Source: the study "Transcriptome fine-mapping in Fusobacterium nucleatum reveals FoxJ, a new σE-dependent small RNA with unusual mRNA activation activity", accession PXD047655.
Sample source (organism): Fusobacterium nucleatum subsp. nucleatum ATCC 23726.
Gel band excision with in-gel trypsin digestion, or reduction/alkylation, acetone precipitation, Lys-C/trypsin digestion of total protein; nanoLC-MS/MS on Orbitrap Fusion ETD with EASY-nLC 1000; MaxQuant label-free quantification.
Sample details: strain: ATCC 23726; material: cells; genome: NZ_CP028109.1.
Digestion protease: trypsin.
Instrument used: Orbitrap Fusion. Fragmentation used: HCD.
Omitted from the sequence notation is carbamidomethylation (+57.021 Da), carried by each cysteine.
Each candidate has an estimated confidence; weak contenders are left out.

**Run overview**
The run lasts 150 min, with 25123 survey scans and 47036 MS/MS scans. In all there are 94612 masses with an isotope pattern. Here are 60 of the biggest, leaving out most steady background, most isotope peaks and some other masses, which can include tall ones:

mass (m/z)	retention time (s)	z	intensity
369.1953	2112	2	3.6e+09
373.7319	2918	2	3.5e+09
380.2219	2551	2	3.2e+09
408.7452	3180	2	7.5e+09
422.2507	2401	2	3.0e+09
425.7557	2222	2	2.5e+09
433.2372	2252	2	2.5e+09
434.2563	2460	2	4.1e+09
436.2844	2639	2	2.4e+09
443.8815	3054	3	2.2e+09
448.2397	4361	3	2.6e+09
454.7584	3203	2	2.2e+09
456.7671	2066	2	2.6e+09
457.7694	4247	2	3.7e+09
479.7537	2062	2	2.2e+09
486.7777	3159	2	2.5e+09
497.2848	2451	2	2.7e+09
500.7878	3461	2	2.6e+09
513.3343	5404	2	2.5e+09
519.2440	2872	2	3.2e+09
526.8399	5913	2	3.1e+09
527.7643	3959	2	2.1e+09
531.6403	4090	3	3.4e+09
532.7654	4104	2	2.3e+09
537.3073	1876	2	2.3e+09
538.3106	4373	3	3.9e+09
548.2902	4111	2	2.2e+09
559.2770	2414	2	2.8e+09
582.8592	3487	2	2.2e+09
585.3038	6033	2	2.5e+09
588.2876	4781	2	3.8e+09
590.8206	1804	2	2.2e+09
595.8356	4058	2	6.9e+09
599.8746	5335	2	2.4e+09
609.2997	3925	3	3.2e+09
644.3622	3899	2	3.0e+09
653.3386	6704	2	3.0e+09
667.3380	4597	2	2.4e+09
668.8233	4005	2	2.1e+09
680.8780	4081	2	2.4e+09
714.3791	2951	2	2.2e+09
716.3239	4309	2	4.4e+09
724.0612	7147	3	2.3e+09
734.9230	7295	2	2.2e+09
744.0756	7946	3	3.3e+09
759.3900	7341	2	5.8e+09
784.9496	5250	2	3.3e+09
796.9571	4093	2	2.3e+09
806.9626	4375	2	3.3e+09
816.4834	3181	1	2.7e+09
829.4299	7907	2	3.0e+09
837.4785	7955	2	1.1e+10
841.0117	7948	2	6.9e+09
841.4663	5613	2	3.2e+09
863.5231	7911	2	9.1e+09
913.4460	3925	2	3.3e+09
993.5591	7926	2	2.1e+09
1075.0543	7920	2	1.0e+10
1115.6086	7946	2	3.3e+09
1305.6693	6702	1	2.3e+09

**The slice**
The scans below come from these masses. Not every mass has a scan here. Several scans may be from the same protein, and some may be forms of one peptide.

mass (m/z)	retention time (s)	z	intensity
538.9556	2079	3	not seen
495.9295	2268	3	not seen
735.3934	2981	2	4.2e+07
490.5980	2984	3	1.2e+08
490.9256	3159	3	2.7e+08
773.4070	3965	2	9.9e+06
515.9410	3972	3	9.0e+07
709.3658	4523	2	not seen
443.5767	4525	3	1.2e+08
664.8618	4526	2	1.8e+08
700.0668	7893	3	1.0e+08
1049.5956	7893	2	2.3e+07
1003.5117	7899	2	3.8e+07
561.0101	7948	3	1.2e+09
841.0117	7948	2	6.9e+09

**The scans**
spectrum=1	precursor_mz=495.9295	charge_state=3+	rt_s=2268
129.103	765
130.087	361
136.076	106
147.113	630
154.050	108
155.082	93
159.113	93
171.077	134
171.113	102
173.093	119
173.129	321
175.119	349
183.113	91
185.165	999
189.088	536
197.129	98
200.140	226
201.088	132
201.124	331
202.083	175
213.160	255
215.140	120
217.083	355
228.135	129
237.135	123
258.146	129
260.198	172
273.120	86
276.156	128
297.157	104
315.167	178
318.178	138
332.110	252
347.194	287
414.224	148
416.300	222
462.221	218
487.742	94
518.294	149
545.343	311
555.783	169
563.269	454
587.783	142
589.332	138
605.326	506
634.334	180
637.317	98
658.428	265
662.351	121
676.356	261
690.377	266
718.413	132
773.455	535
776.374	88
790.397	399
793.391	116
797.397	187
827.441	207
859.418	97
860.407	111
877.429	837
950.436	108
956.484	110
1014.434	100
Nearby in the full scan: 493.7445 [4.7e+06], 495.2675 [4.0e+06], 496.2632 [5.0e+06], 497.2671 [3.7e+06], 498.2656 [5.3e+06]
Proposed peptide: VIVAM[Oxidation]EHTSNGAIK
Match confidence: 99%
Lower-ranked matches: nothing close
Source protein: 3-oxoacid CoA-transferase, B subunit (dxnH2, D5RCS1)
Peak annotations: {"129.103": "y1-H2O", "130.087": "y1-NH3", "147.113": "y1", "185.165": "a2", "213.160": "b2", "260.198": "y2", "414.224": "y8++", "555.783": "y11-CH4SO++", "587.783": "y11++", "589.332": "y6", "637.317": "y12++", "690.377": "y7", "827.441": "y8", "956.484": "y9"}
Looks chimeric with: ISNLTDAEK/2 at m/z 495.76, with b2 201.124, y2 276.156, b3 315.167, y3 347.194, y4 462.221, y5 563.269, y6 676.356, y7 790.397, y8 877.429

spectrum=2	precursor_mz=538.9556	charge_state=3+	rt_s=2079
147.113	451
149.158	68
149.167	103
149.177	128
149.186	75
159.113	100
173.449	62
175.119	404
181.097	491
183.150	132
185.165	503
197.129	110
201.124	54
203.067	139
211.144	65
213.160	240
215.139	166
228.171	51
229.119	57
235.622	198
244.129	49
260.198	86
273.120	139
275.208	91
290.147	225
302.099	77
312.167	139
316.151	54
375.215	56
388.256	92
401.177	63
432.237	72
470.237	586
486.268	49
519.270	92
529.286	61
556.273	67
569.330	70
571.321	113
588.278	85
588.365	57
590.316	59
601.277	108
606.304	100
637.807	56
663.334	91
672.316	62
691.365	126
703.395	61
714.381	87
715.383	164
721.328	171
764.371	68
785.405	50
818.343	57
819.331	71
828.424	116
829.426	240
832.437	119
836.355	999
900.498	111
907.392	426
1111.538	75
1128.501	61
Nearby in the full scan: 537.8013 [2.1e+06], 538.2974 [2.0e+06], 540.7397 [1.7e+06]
Proposed peptide: KVIVAM[Oxidation]EHTSN[Deamidated]GAIK
Match confidence: 95%
Lower-ranked matches: nothing close
Source protein: 3-oxoacid CoA-transferase, B subunit (dxnH2, D5RCS1)
Peak annotations: {"147.113": "y1", "211.144": "b2-NH3", "228.171": "b2", "260.198": "y2", "388.256": "y4", "556.273": "y11-CH4SO++", "588.278": "y11++", "590.316": "y6", "637.807": "y12++", "691.365": "y7", "828.424": "y8", "1111.538": "y11-CH4SO"}

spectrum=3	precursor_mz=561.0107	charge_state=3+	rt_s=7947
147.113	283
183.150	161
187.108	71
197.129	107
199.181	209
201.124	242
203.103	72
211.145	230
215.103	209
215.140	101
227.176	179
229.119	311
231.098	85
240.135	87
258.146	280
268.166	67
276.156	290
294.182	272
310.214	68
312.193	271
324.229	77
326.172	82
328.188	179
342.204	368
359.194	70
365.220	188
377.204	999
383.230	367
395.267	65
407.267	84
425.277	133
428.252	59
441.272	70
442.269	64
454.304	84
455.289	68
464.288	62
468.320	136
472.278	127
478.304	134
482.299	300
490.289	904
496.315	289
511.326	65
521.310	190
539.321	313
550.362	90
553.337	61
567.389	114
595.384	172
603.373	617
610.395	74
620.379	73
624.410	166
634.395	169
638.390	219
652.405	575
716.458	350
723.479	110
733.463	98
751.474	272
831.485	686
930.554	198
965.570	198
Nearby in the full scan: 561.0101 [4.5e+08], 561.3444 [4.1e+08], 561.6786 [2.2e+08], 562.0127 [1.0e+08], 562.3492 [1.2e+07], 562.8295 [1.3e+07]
Proposed peptide: LPLTAVGVVDLIITEK
Match confidence: 98%
Lower-ranked matches: nothing close
Source protein: 3-oxoacid CoA-transferase, B subunit (dxnH2, D5RCS1)
Peak annotations: {"147.113": "y1", "183.150": "a2", "187.108": "int. VD-CO", "197.129": "int. LT-H2O", "199.181": "int. LI-CO", "201.124": "int. DL-CO", "203.103": "int. TE-CO", "211.145": "b2", "215.103": "int. VD", "215.140": "int. LT", "227.176": "int. LI", "229.119": "int. DL", "231.098": "int. TE", "258.146": "y2-H2O", "276.156": "y2", "294.182": "int. PLT-H2O", "312.193": "int. PLT", "324.229": "b3", "328.188": "int. VDL", "342.204": "int. DLI", "359.194": "y3-H2O", "377.204": "y3", "383.230": "int. PLTA", "407.267": "b4-H2O", "425.277": "b4", "441.272": "int. VDLI", "455.289": "int. DLII", "468.320": "a5", "472.278": "y4-H2O", "478.304": "b5-H2O", "482.299": "int. PLTAV", "490.289": "y4", "496.315": "b5", "539.321": "int. PLTAVG", "567.389": "a6", "595.384": "b6", "603.373": "y5", "624.410": "a7", "634.395": "b7-H2O", "652.405": "b7", "716.458": "y6", "723.479": "a8", "733.463": "b8-H2O", "751.474": "b8", "831.485": "y7", "930.554": "y8", "965.570": "b10"}

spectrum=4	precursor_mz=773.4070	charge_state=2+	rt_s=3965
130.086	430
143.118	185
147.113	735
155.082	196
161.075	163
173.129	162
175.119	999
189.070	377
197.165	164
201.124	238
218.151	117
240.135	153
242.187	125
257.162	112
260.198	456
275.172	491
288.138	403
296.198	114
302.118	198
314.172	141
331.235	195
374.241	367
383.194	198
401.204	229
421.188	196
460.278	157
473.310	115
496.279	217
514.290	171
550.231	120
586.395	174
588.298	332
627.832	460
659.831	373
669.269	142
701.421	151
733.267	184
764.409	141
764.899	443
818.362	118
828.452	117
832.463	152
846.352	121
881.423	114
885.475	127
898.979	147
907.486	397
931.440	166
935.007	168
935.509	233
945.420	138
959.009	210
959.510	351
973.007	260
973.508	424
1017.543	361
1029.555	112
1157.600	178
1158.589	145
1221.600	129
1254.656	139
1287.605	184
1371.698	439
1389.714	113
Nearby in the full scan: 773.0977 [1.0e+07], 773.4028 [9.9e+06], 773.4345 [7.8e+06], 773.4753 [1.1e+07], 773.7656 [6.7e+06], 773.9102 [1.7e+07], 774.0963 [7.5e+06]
Proposed peptide: KVPGM[Oxidation]GGAMDLVVGAK
Match confidence: 99%
Lower-ranked matches: nothing close
Source protein: 3-oxoacid CoA-transferase, B subunit (dxnH2, D5RCS1)
Peak annotations: {"130.086": "y1-NH3", "147.113": "y1", "201.124": "y2-NH3", "218.151": "y2", "257.162": "y3-H2O", "275.172": "y3", "302.118": "int. PGM[Oxidation]", "374.241": "y4", "473.310": "y5", "586.395": "y6", "627.832": "y14-CH4SO++", "659.831": "y14++", "701.421": "y7", "764.409": "precursor-H2O++", "764.899": "precursor-NH3++", "832.463": "y8", "1017.543": "y11", "1157.600": "y13-CH4SO", "1221.600": "y13", "1254.656": "y14-CH4SO"}

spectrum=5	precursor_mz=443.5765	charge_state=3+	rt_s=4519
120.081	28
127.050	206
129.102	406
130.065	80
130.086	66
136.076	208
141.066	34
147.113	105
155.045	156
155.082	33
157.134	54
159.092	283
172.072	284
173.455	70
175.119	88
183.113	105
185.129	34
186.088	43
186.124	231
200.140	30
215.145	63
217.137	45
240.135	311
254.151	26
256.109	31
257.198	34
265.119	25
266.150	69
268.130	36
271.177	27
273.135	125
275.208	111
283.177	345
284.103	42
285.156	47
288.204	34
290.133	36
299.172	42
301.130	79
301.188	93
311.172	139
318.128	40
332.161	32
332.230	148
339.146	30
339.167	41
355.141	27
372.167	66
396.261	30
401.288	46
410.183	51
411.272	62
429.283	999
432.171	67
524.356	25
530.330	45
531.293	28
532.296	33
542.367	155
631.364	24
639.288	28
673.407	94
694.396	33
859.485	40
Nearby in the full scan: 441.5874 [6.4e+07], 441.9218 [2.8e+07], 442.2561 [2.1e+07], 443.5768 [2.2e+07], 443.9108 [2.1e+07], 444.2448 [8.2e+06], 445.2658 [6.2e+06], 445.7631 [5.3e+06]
Proposed peptide: GNLANWMIPGKK
Match confidence: 99%
Lower-ranked matches: nothing close
Source protein: 3-oxoacid CoA-transferase, B subunit (dxnH2, D5RCS1)
Peak annotations: {"129.102": "y1-H2O", "130.086": "y1-NH3", "147.113": "y1", "155.045": "b2-NH3", "155.082": "int. PG", "157.134": "int. LA-CO", "159.092": "W immonium", "172.072": "b2", "185.129": "int. LA", "186.088": "int. AN", "186.124": "int. GK", "215.145": "y4++", "257.198": "y2-H2O", "268.130": "b3-NH3", "273.135": "int. NW-CO", "275.208": "y2", "283.177": "int. PGK", "285.156": "b3", "290.133": "int. WM-CO", "299.172": "int. NLA", "301.130": "int. NW", "318.128": "int. WM", "332.230": "y3", "339.167": "b4-NH3", "372.167": "int. ANW", "396.261": "int. IPGK", "411.272": "y4-H2O", "429.283": "y4", "432.171": "int. NWM", "542.367": "y5", "639.288": "b6-NH3", "673.407": "y6", "859.485": "y7"}

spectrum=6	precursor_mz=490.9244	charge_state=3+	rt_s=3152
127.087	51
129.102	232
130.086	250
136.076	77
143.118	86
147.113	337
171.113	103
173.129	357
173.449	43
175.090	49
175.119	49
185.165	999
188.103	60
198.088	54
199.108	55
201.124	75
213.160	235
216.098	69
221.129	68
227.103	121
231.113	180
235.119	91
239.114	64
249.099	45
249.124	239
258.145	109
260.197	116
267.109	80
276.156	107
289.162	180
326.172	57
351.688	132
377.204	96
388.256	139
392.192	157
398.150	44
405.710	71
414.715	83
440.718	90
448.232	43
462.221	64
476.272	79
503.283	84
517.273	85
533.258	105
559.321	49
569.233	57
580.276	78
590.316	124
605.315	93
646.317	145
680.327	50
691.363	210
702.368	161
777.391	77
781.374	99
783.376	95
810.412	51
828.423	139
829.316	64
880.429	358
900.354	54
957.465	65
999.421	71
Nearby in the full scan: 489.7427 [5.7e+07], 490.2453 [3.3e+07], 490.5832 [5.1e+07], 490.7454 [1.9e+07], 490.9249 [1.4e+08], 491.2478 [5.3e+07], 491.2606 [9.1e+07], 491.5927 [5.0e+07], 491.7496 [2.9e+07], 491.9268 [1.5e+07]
Against scan 1, this peptide measures about 15.02 Da lighter. Shared peaks include that scan's b2, y1 and y2. Moved by the same mass, divided by the ion's charge: scan 1's y11++ to 580.276.
Proposed peptide: VIVAMEHTSN[Deamidated]GAIK
Match confidence: 99%
Lower-ranked matches: nothing close
Source protein: 3-oxoacid CoA-transferase, B subunit (dxnH2, D5RCS1)
Peak annotations: {"129.102": "y1-H2O", "130.086": "y1-NH3", "147.113": "y1", "185.165": "a2", "213.160": "b2", "260.197": "y2", "388.256": "y4", "398.150": "int. MEH", "405.710": "y8-H2O++", "414.715": "y8++", "503.283": "y5", "533.258": "b10-H2O++", "580.276": "y11++", "590.316": "y6", "691.363": "y7", "810.412": "y8-H2O", "828.423": "y8", "957.465": "y9"}

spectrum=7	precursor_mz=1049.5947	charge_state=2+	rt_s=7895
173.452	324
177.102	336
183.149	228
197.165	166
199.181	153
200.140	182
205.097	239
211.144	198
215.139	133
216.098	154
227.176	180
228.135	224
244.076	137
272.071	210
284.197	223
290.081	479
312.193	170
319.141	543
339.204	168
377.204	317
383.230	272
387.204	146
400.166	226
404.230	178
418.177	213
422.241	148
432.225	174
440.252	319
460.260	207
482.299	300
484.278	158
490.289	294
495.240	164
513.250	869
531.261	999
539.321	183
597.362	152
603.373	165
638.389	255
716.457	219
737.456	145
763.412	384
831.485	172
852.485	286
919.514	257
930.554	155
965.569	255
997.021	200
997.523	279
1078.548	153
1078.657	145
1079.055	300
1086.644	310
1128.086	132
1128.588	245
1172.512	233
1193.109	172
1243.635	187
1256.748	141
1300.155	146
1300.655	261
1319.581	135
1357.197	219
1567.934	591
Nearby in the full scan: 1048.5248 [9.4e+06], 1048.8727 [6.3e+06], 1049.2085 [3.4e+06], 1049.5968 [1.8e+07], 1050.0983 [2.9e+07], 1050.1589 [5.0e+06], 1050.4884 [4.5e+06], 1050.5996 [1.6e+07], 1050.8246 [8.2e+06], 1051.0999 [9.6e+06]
Against scan 3, the neutral mass is about 417.16 Da heavier. Recurring here: scan 3's y3, y4, y5, y6, y7 and y8.
Proposed peptide: ECKLPLTAVGVVDLIITEK
Match confidence: 99%
Lower-ranked matches: nothing close
Source protein: 3-oxoacid CoA-transferase, B subunit (dxnH2, D5RCS1)
Peak annotations: {"228.135": "int. AVG", "272.071": "b2-H2O", "290.081": "b2", "312.193": "int. PLT", "377.204": "y3", "383.230": "int. PLTA", "400.166": "b3-H2O", "418.177": "b3", "482.299": "int. PLTAV", "490.289": "y4", "513.250": "b4-H2O", "531.261": "b4", "539.321": "int. PLTAVG", "603.373": "y5", "716.457": "y6", "831.485": "y7", "930.554": "y8", "1086.644": "y10", "1256.748": "y12", "1567.934": "y15"}

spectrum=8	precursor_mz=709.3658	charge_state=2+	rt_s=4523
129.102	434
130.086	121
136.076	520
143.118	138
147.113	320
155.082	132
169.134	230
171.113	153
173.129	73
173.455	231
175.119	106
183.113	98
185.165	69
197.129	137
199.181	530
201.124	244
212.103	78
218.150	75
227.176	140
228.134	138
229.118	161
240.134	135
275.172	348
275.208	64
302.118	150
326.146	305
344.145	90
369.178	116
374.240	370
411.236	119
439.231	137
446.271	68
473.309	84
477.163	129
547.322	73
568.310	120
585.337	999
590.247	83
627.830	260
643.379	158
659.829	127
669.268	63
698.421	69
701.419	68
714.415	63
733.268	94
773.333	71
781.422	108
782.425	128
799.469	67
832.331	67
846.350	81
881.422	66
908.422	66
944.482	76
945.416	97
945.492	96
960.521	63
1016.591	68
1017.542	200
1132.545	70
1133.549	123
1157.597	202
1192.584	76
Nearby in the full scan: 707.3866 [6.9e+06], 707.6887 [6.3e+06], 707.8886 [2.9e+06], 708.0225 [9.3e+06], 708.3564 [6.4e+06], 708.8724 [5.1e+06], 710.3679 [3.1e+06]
Compared with scan 4, this peptide measures about 128.08 Da lighter. Recurring here: that scan's y1, y2, y3, y4, y5, y7, y11 and y14++.
Proposed peptide: VPGM[Oxidation]GGAMDLVVGAK
Match confidence: 99%
Lower-ranked matches: nothing close
Source protein: 3-oxoacid CoA-transferase, B subunit (dxnH2, D5RCS1)
Peak annotations: {"129.102": "y1-H2O", "130.086": "y1-NH3", "147.113": "y1", "169.134": "a2", "197.129": "b2", "201.124": "y2-NH3", "218.150": "y2", "228.134": "int. VGA", "275.172": "y3", "302.118": "int. PGM[Oxidation]", "374.240": "y4", "473.309": "y5", "627.830": "y14-CH4SO++", "659.829": "y14++", "701.419": "y7", "832.331": "b9", "881.422": "b10-CH4SO", "945.416": "b10", "960.521": "y10", "1017.542": "y11", "1157.597": "y13-CH4SO"}

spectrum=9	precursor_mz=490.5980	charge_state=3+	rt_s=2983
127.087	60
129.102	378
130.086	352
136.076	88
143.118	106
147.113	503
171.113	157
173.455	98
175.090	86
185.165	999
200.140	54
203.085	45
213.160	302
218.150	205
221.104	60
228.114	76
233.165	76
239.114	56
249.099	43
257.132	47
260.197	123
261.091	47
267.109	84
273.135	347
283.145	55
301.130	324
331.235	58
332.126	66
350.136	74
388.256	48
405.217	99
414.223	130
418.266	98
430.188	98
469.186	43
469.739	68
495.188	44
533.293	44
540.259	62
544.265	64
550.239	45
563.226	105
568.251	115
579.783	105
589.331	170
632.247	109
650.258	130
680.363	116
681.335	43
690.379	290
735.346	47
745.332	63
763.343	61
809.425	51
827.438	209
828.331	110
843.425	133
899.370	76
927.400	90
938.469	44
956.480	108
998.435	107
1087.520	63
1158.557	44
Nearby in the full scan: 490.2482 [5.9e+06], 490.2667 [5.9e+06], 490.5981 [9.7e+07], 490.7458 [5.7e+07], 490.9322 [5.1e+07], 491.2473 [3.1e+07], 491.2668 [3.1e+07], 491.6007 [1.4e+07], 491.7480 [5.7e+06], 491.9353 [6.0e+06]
Against scan 6, the neutral mass is about 0.98 Da lighter. Recurring here: that scan's b2, y1, y2 and y4. Shifted by that mass, divided by the ion's charge: that scan's y6 to 589.331, y7 to 690.379, y8 to 827.438, y8++ to 414.223, y9 to 956.480.
Proposed peptide: VIVAMEHTSNGAIK
Match confidence: 99%
Lower-ranked matches: nothing close
Source protein: 3-oxoacid CoA-transferase, B subunit (dxnH2, D5RCS1)
Peak annotations: {"129.102": "y1-H2O", "130.086": "y1-NH3", "143.118": "int. VA-CO", "147.113": "y1", "171.113": "int. VA", "175.090": "int. AM-CO", "185.165": "a2", "203.085": "int. AM", "213.160": "b2", "221.104": "int. HT-H2O", "239.114": "int. HT", "249.099": "int. EH-H2O", "260.197": "y2", "261.091": "int. ME", "267.109": "int. EH", "331.235": "y3", "332.126": "int. AME", "388.256": "y4", "405.217": "y8-H2O++", "414.223": "y8++", "469.186": "int. AMEH", "469.739": "y9-H2O++", "544.265": "y10++", "579.783": "y11++", "589.331": "y6", "690.379": "y7", "809.425": "y8-H2O", "827.438": "y8", "938.469": "y9-H2O", "956.480": "y9", "1087.520": "y10", "1158.557": "y11"}
Looks chimeric with: HYFDSLAK/2 at m/z 490.75, with y2 218.150, b2 301.130, y4 418.266, y5 533.293, b4 563.226, b5 650.258, y6 680.363, b6 763.343, y7 843.425

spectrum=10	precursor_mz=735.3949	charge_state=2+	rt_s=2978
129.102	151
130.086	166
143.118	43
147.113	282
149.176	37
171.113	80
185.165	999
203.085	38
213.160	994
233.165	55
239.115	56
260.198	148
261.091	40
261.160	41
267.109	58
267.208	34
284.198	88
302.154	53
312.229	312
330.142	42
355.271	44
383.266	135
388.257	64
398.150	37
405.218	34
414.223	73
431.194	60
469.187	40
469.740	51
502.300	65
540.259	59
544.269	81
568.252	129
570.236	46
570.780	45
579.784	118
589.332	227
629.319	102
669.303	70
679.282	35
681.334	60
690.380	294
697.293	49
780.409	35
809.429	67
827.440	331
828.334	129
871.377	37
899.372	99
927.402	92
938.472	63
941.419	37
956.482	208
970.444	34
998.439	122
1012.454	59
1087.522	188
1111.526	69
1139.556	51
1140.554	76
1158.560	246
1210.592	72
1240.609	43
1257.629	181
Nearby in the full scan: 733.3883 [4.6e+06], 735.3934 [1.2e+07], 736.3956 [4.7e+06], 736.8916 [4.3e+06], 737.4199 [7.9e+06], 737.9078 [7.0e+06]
The same neutral mass as scan 9, at another charge and at about the same time. Recurring here: scan 9's y7, y8, y8++, y9, y10, y10++, y11 and y11++.
Proposed peptide: VIVAMEHTSNGAIK
Match confidence: 99%
Lower-ranked matches: nothing close
Source protein: 3-oxoacid CoA-transferase, B subunit (dxnH2, D5RCS1)
Peak annotations: {"129.102": "y1-H2O", "130.086": "y1-NH3", "143.118": "int. VA-CO", "147.113": "y1", "171.113": "int. VA", "185.165": "a2", "203.085": "int. AM", "213.160": "b2", "239.115": "int. HT", "260.198": "y2", "261.091": "int. ME", "267.109": "int. EH", "284.198": "int. IVA", "302.154": "int. VAM", "312.229": "b3", "330.142": "int. SNGA", "355.271": "a4", "383.266": "b4", "388.257": "y4", "398.150": "int. MEH", "405.218": "y8-H2O++", "414.223": "y8++", "431.194": "int. VAME", "469.187": "int. AMEH", "469.740": "y9-H2O++", "502.300": "y5", "544.269": "y10++", "570.780": "y11-H2O++", "579.784": "y11++", "589.332": "y6", "629.319": "y12++", "690.380": "y7", "780.409": "b7", "809.429": "y8-H2O", "827.440": "y8", "938.472": "y9-H2O", "956.482": "y9", "1087.522": "y10", "1139.556": "b11", "1140.554": "y11-H2O", "1158.560": "y11", "1210.592": "b12", "1240.609": "y12-NH3", "1257.629": "y12"}

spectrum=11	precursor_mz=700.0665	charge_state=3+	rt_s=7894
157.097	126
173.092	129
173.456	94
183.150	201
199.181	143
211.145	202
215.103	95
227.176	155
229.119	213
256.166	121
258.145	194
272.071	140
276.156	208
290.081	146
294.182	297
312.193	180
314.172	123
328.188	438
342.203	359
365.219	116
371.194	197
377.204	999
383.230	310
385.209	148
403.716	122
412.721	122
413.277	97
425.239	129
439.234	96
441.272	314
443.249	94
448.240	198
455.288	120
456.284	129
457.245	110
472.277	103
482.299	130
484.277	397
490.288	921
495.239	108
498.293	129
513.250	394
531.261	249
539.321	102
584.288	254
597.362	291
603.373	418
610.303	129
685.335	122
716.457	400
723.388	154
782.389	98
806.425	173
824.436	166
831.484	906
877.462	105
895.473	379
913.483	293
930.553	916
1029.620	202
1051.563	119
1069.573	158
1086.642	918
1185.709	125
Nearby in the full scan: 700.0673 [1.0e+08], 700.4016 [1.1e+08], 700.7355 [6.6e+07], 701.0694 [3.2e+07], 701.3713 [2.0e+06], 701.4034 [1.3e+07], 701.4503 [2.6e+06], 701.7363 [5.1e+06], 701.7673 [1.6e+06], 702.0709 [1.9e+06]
The same neutral mass as scan 7, in a different charge state and at about the same time. The peaks in common include that scan's b4, y3, y4, y5, y6, y7, y8 and y10.
Proposed peptide: ECKLPLTAVGVVDLIITEK
Match confidence: 99%
Lower-ranked matches: nothing close
Source protein: 3-oxoacid CoA-transferase, B subunit (dxnH2, D5RCS1)
Peak annotations: {"157.097": "int. VG", "173.092": "int. TA", "183.150": "int. LP-CO", "199.181": "int. LI-CO", "211.145": "int. LP", "215.103": "int. VD", "227.176": "int. LI", "229.119": "int. DL", "256.166": "int. VGV", "258.145": "y2-H2O", "272.071": "b2-H2O", "276.156": "y2", "290.081": "b2", "294.182": "int. PLT-H2O", "312.193": "int. PLT", "314.172": "int. VVD", "328.188": "int. VDL", "342.203": "int. DLI", "371.194": "int. GVVD", "377.204": "y3", "383.230": "int. PLTA", "412.721": "b7-H2O++", "441.272": "int. VDLI", "448.240": "b8-H2O++", "455.288": "int. DLII", "457.245": "b8++", "472.277": "y4-H2O", "482.299": "int. PLTAV", "490.288": "y4", "513.250": "b4-H2O", "531.261": "b4", "539.321": "int. PLTAVG", "603.373": "y5", "610.303": "b5-H2O", "716.457": "y6", "723.388": "b6-H2O", "824.436": "b7-H2O", "831.484": "y7", "895.473": "b8-H2O", "913.483": "b8", "930.553": "y8", "1029.620": "y9", "1051.563": "b10-H2O", "1069.573": "b10", "1086.642": "y10", "1185.709": "y11"}

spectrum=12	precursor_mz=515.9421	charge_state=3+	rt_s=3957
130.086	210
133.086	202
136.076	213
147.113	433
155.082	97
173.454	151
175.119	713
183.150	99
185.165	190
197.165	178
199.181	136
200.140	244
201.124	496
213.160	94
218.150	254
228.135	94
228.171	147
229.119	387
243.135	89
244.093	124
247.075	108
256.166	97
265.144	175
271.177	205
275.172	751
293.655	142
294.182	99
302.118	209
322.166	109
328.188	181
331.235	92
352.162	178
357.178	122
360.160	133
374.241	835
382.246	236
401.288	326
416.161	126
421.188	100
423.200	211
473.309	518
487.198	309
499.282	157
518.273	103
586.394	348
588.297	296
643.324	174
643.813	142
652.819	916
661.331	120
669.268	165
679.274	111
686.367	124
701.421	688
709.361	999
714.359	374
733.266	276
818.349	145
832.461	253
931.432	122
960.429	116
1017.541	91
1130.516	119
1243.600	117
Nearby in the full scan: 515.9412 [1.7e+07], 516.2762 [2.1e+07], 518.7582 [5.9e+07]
The same neutral mass as scan 4, in a different charge state and at about the same time. Shared peaks include that scan's y2, y3, y4, y5, y6, y7, y8 and y11.
Proposed peptide: KVPGM[Oxidation]GGAMDLVVGAK
Match confidence: 99%
Lower-ranked matches: nothing close
Source protein: 3-oxoacid CoA-transferase, B subunit (dxnH2, D5RCS1)
Peak annotations: {"130.086": "y1-NH3", "147.113": "y1", "155.082": "int. PG", "185.165": "int. LV-CO", "200.140": "y2-H2O", "201.124": "y2-NH3", "213.160": "int. LV", "218.150": "y2", "228.135": "int. VGA", "228.171": "b2", "229.119": "int. DL", "247.075": "int. MD", "256.166": "int. VVG", "265.144": "b5++", "275.172": "y3", "293.655": "b6++", "302.118": "int. PGM[Oxidation]", "322.166": "b7++", "328.188": "int. DLV", "360.160": "int. MDL", "374.241": "y4", "382.246": "b4", "416.161": "int. PGM[Oxidation]GG", "473.309": "y5", "487.198": "int. PGM[Oxidation]GGA", "586.394": "y6", "643.324": "b7", "686.367": "a8", "701.421": "y7", "709.361": "y15++", "714.359": "b8", "832.461": "y8", "960.429": "b10", "1017.541": "y11"}

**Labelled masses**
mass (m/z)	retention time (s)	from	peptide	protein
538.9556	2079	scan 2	KVIVAM[Oxidation]EHTSN[Deamidated]GAIK	dxnH2
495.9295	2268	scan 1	VIVAM[Oxidation]EHTSNGAIK	dxnH2
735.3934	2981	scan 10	VIVAMEHTSNGAIK	dxnH2
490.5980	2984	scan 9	VIVAMEHTSNGAIK	dxnH2
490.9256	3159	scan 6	VIVAMEHTSN[Deamidated]GAIK	dxnH2
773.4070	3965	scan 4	KVPGM[Oxidation]GGAMDLVVGAK	dxnH2
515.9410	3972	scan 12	KVPGM[Oxidation]GGAMDLVVGAK	dxnH2
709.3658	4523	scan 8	VPGM[Oxidation]GGAMDLVVGAK	dxnH2
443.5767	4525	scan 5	GNLANWMIPGKK	dxnH2
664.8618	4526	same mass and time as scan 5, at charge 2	GNLANWMIPGKK	dxnH2
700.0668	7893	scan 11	ECKLPLTAVGVVDLIITEK	dxnH2
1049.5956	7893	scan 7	ECKLPLTAVGVVDLIITEK	dxnH2
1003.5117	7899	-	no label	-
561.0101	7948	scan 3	LPLTAVGVVDLIITEK	dxnH2
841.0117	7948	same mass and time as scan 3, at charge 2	LPLTAVGVVDLIITEK	dxnH2

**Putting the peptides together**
- Scans 1, 2, 3, 4, 5, 6, 7, 8, 9, 10, 11 and 12: 7 peptides of 3-oxoacid CoA-transferase, B subunit (dxnH2, D5RCS1). These scans cover residues 114-155 and 159-177 of its 217 residues.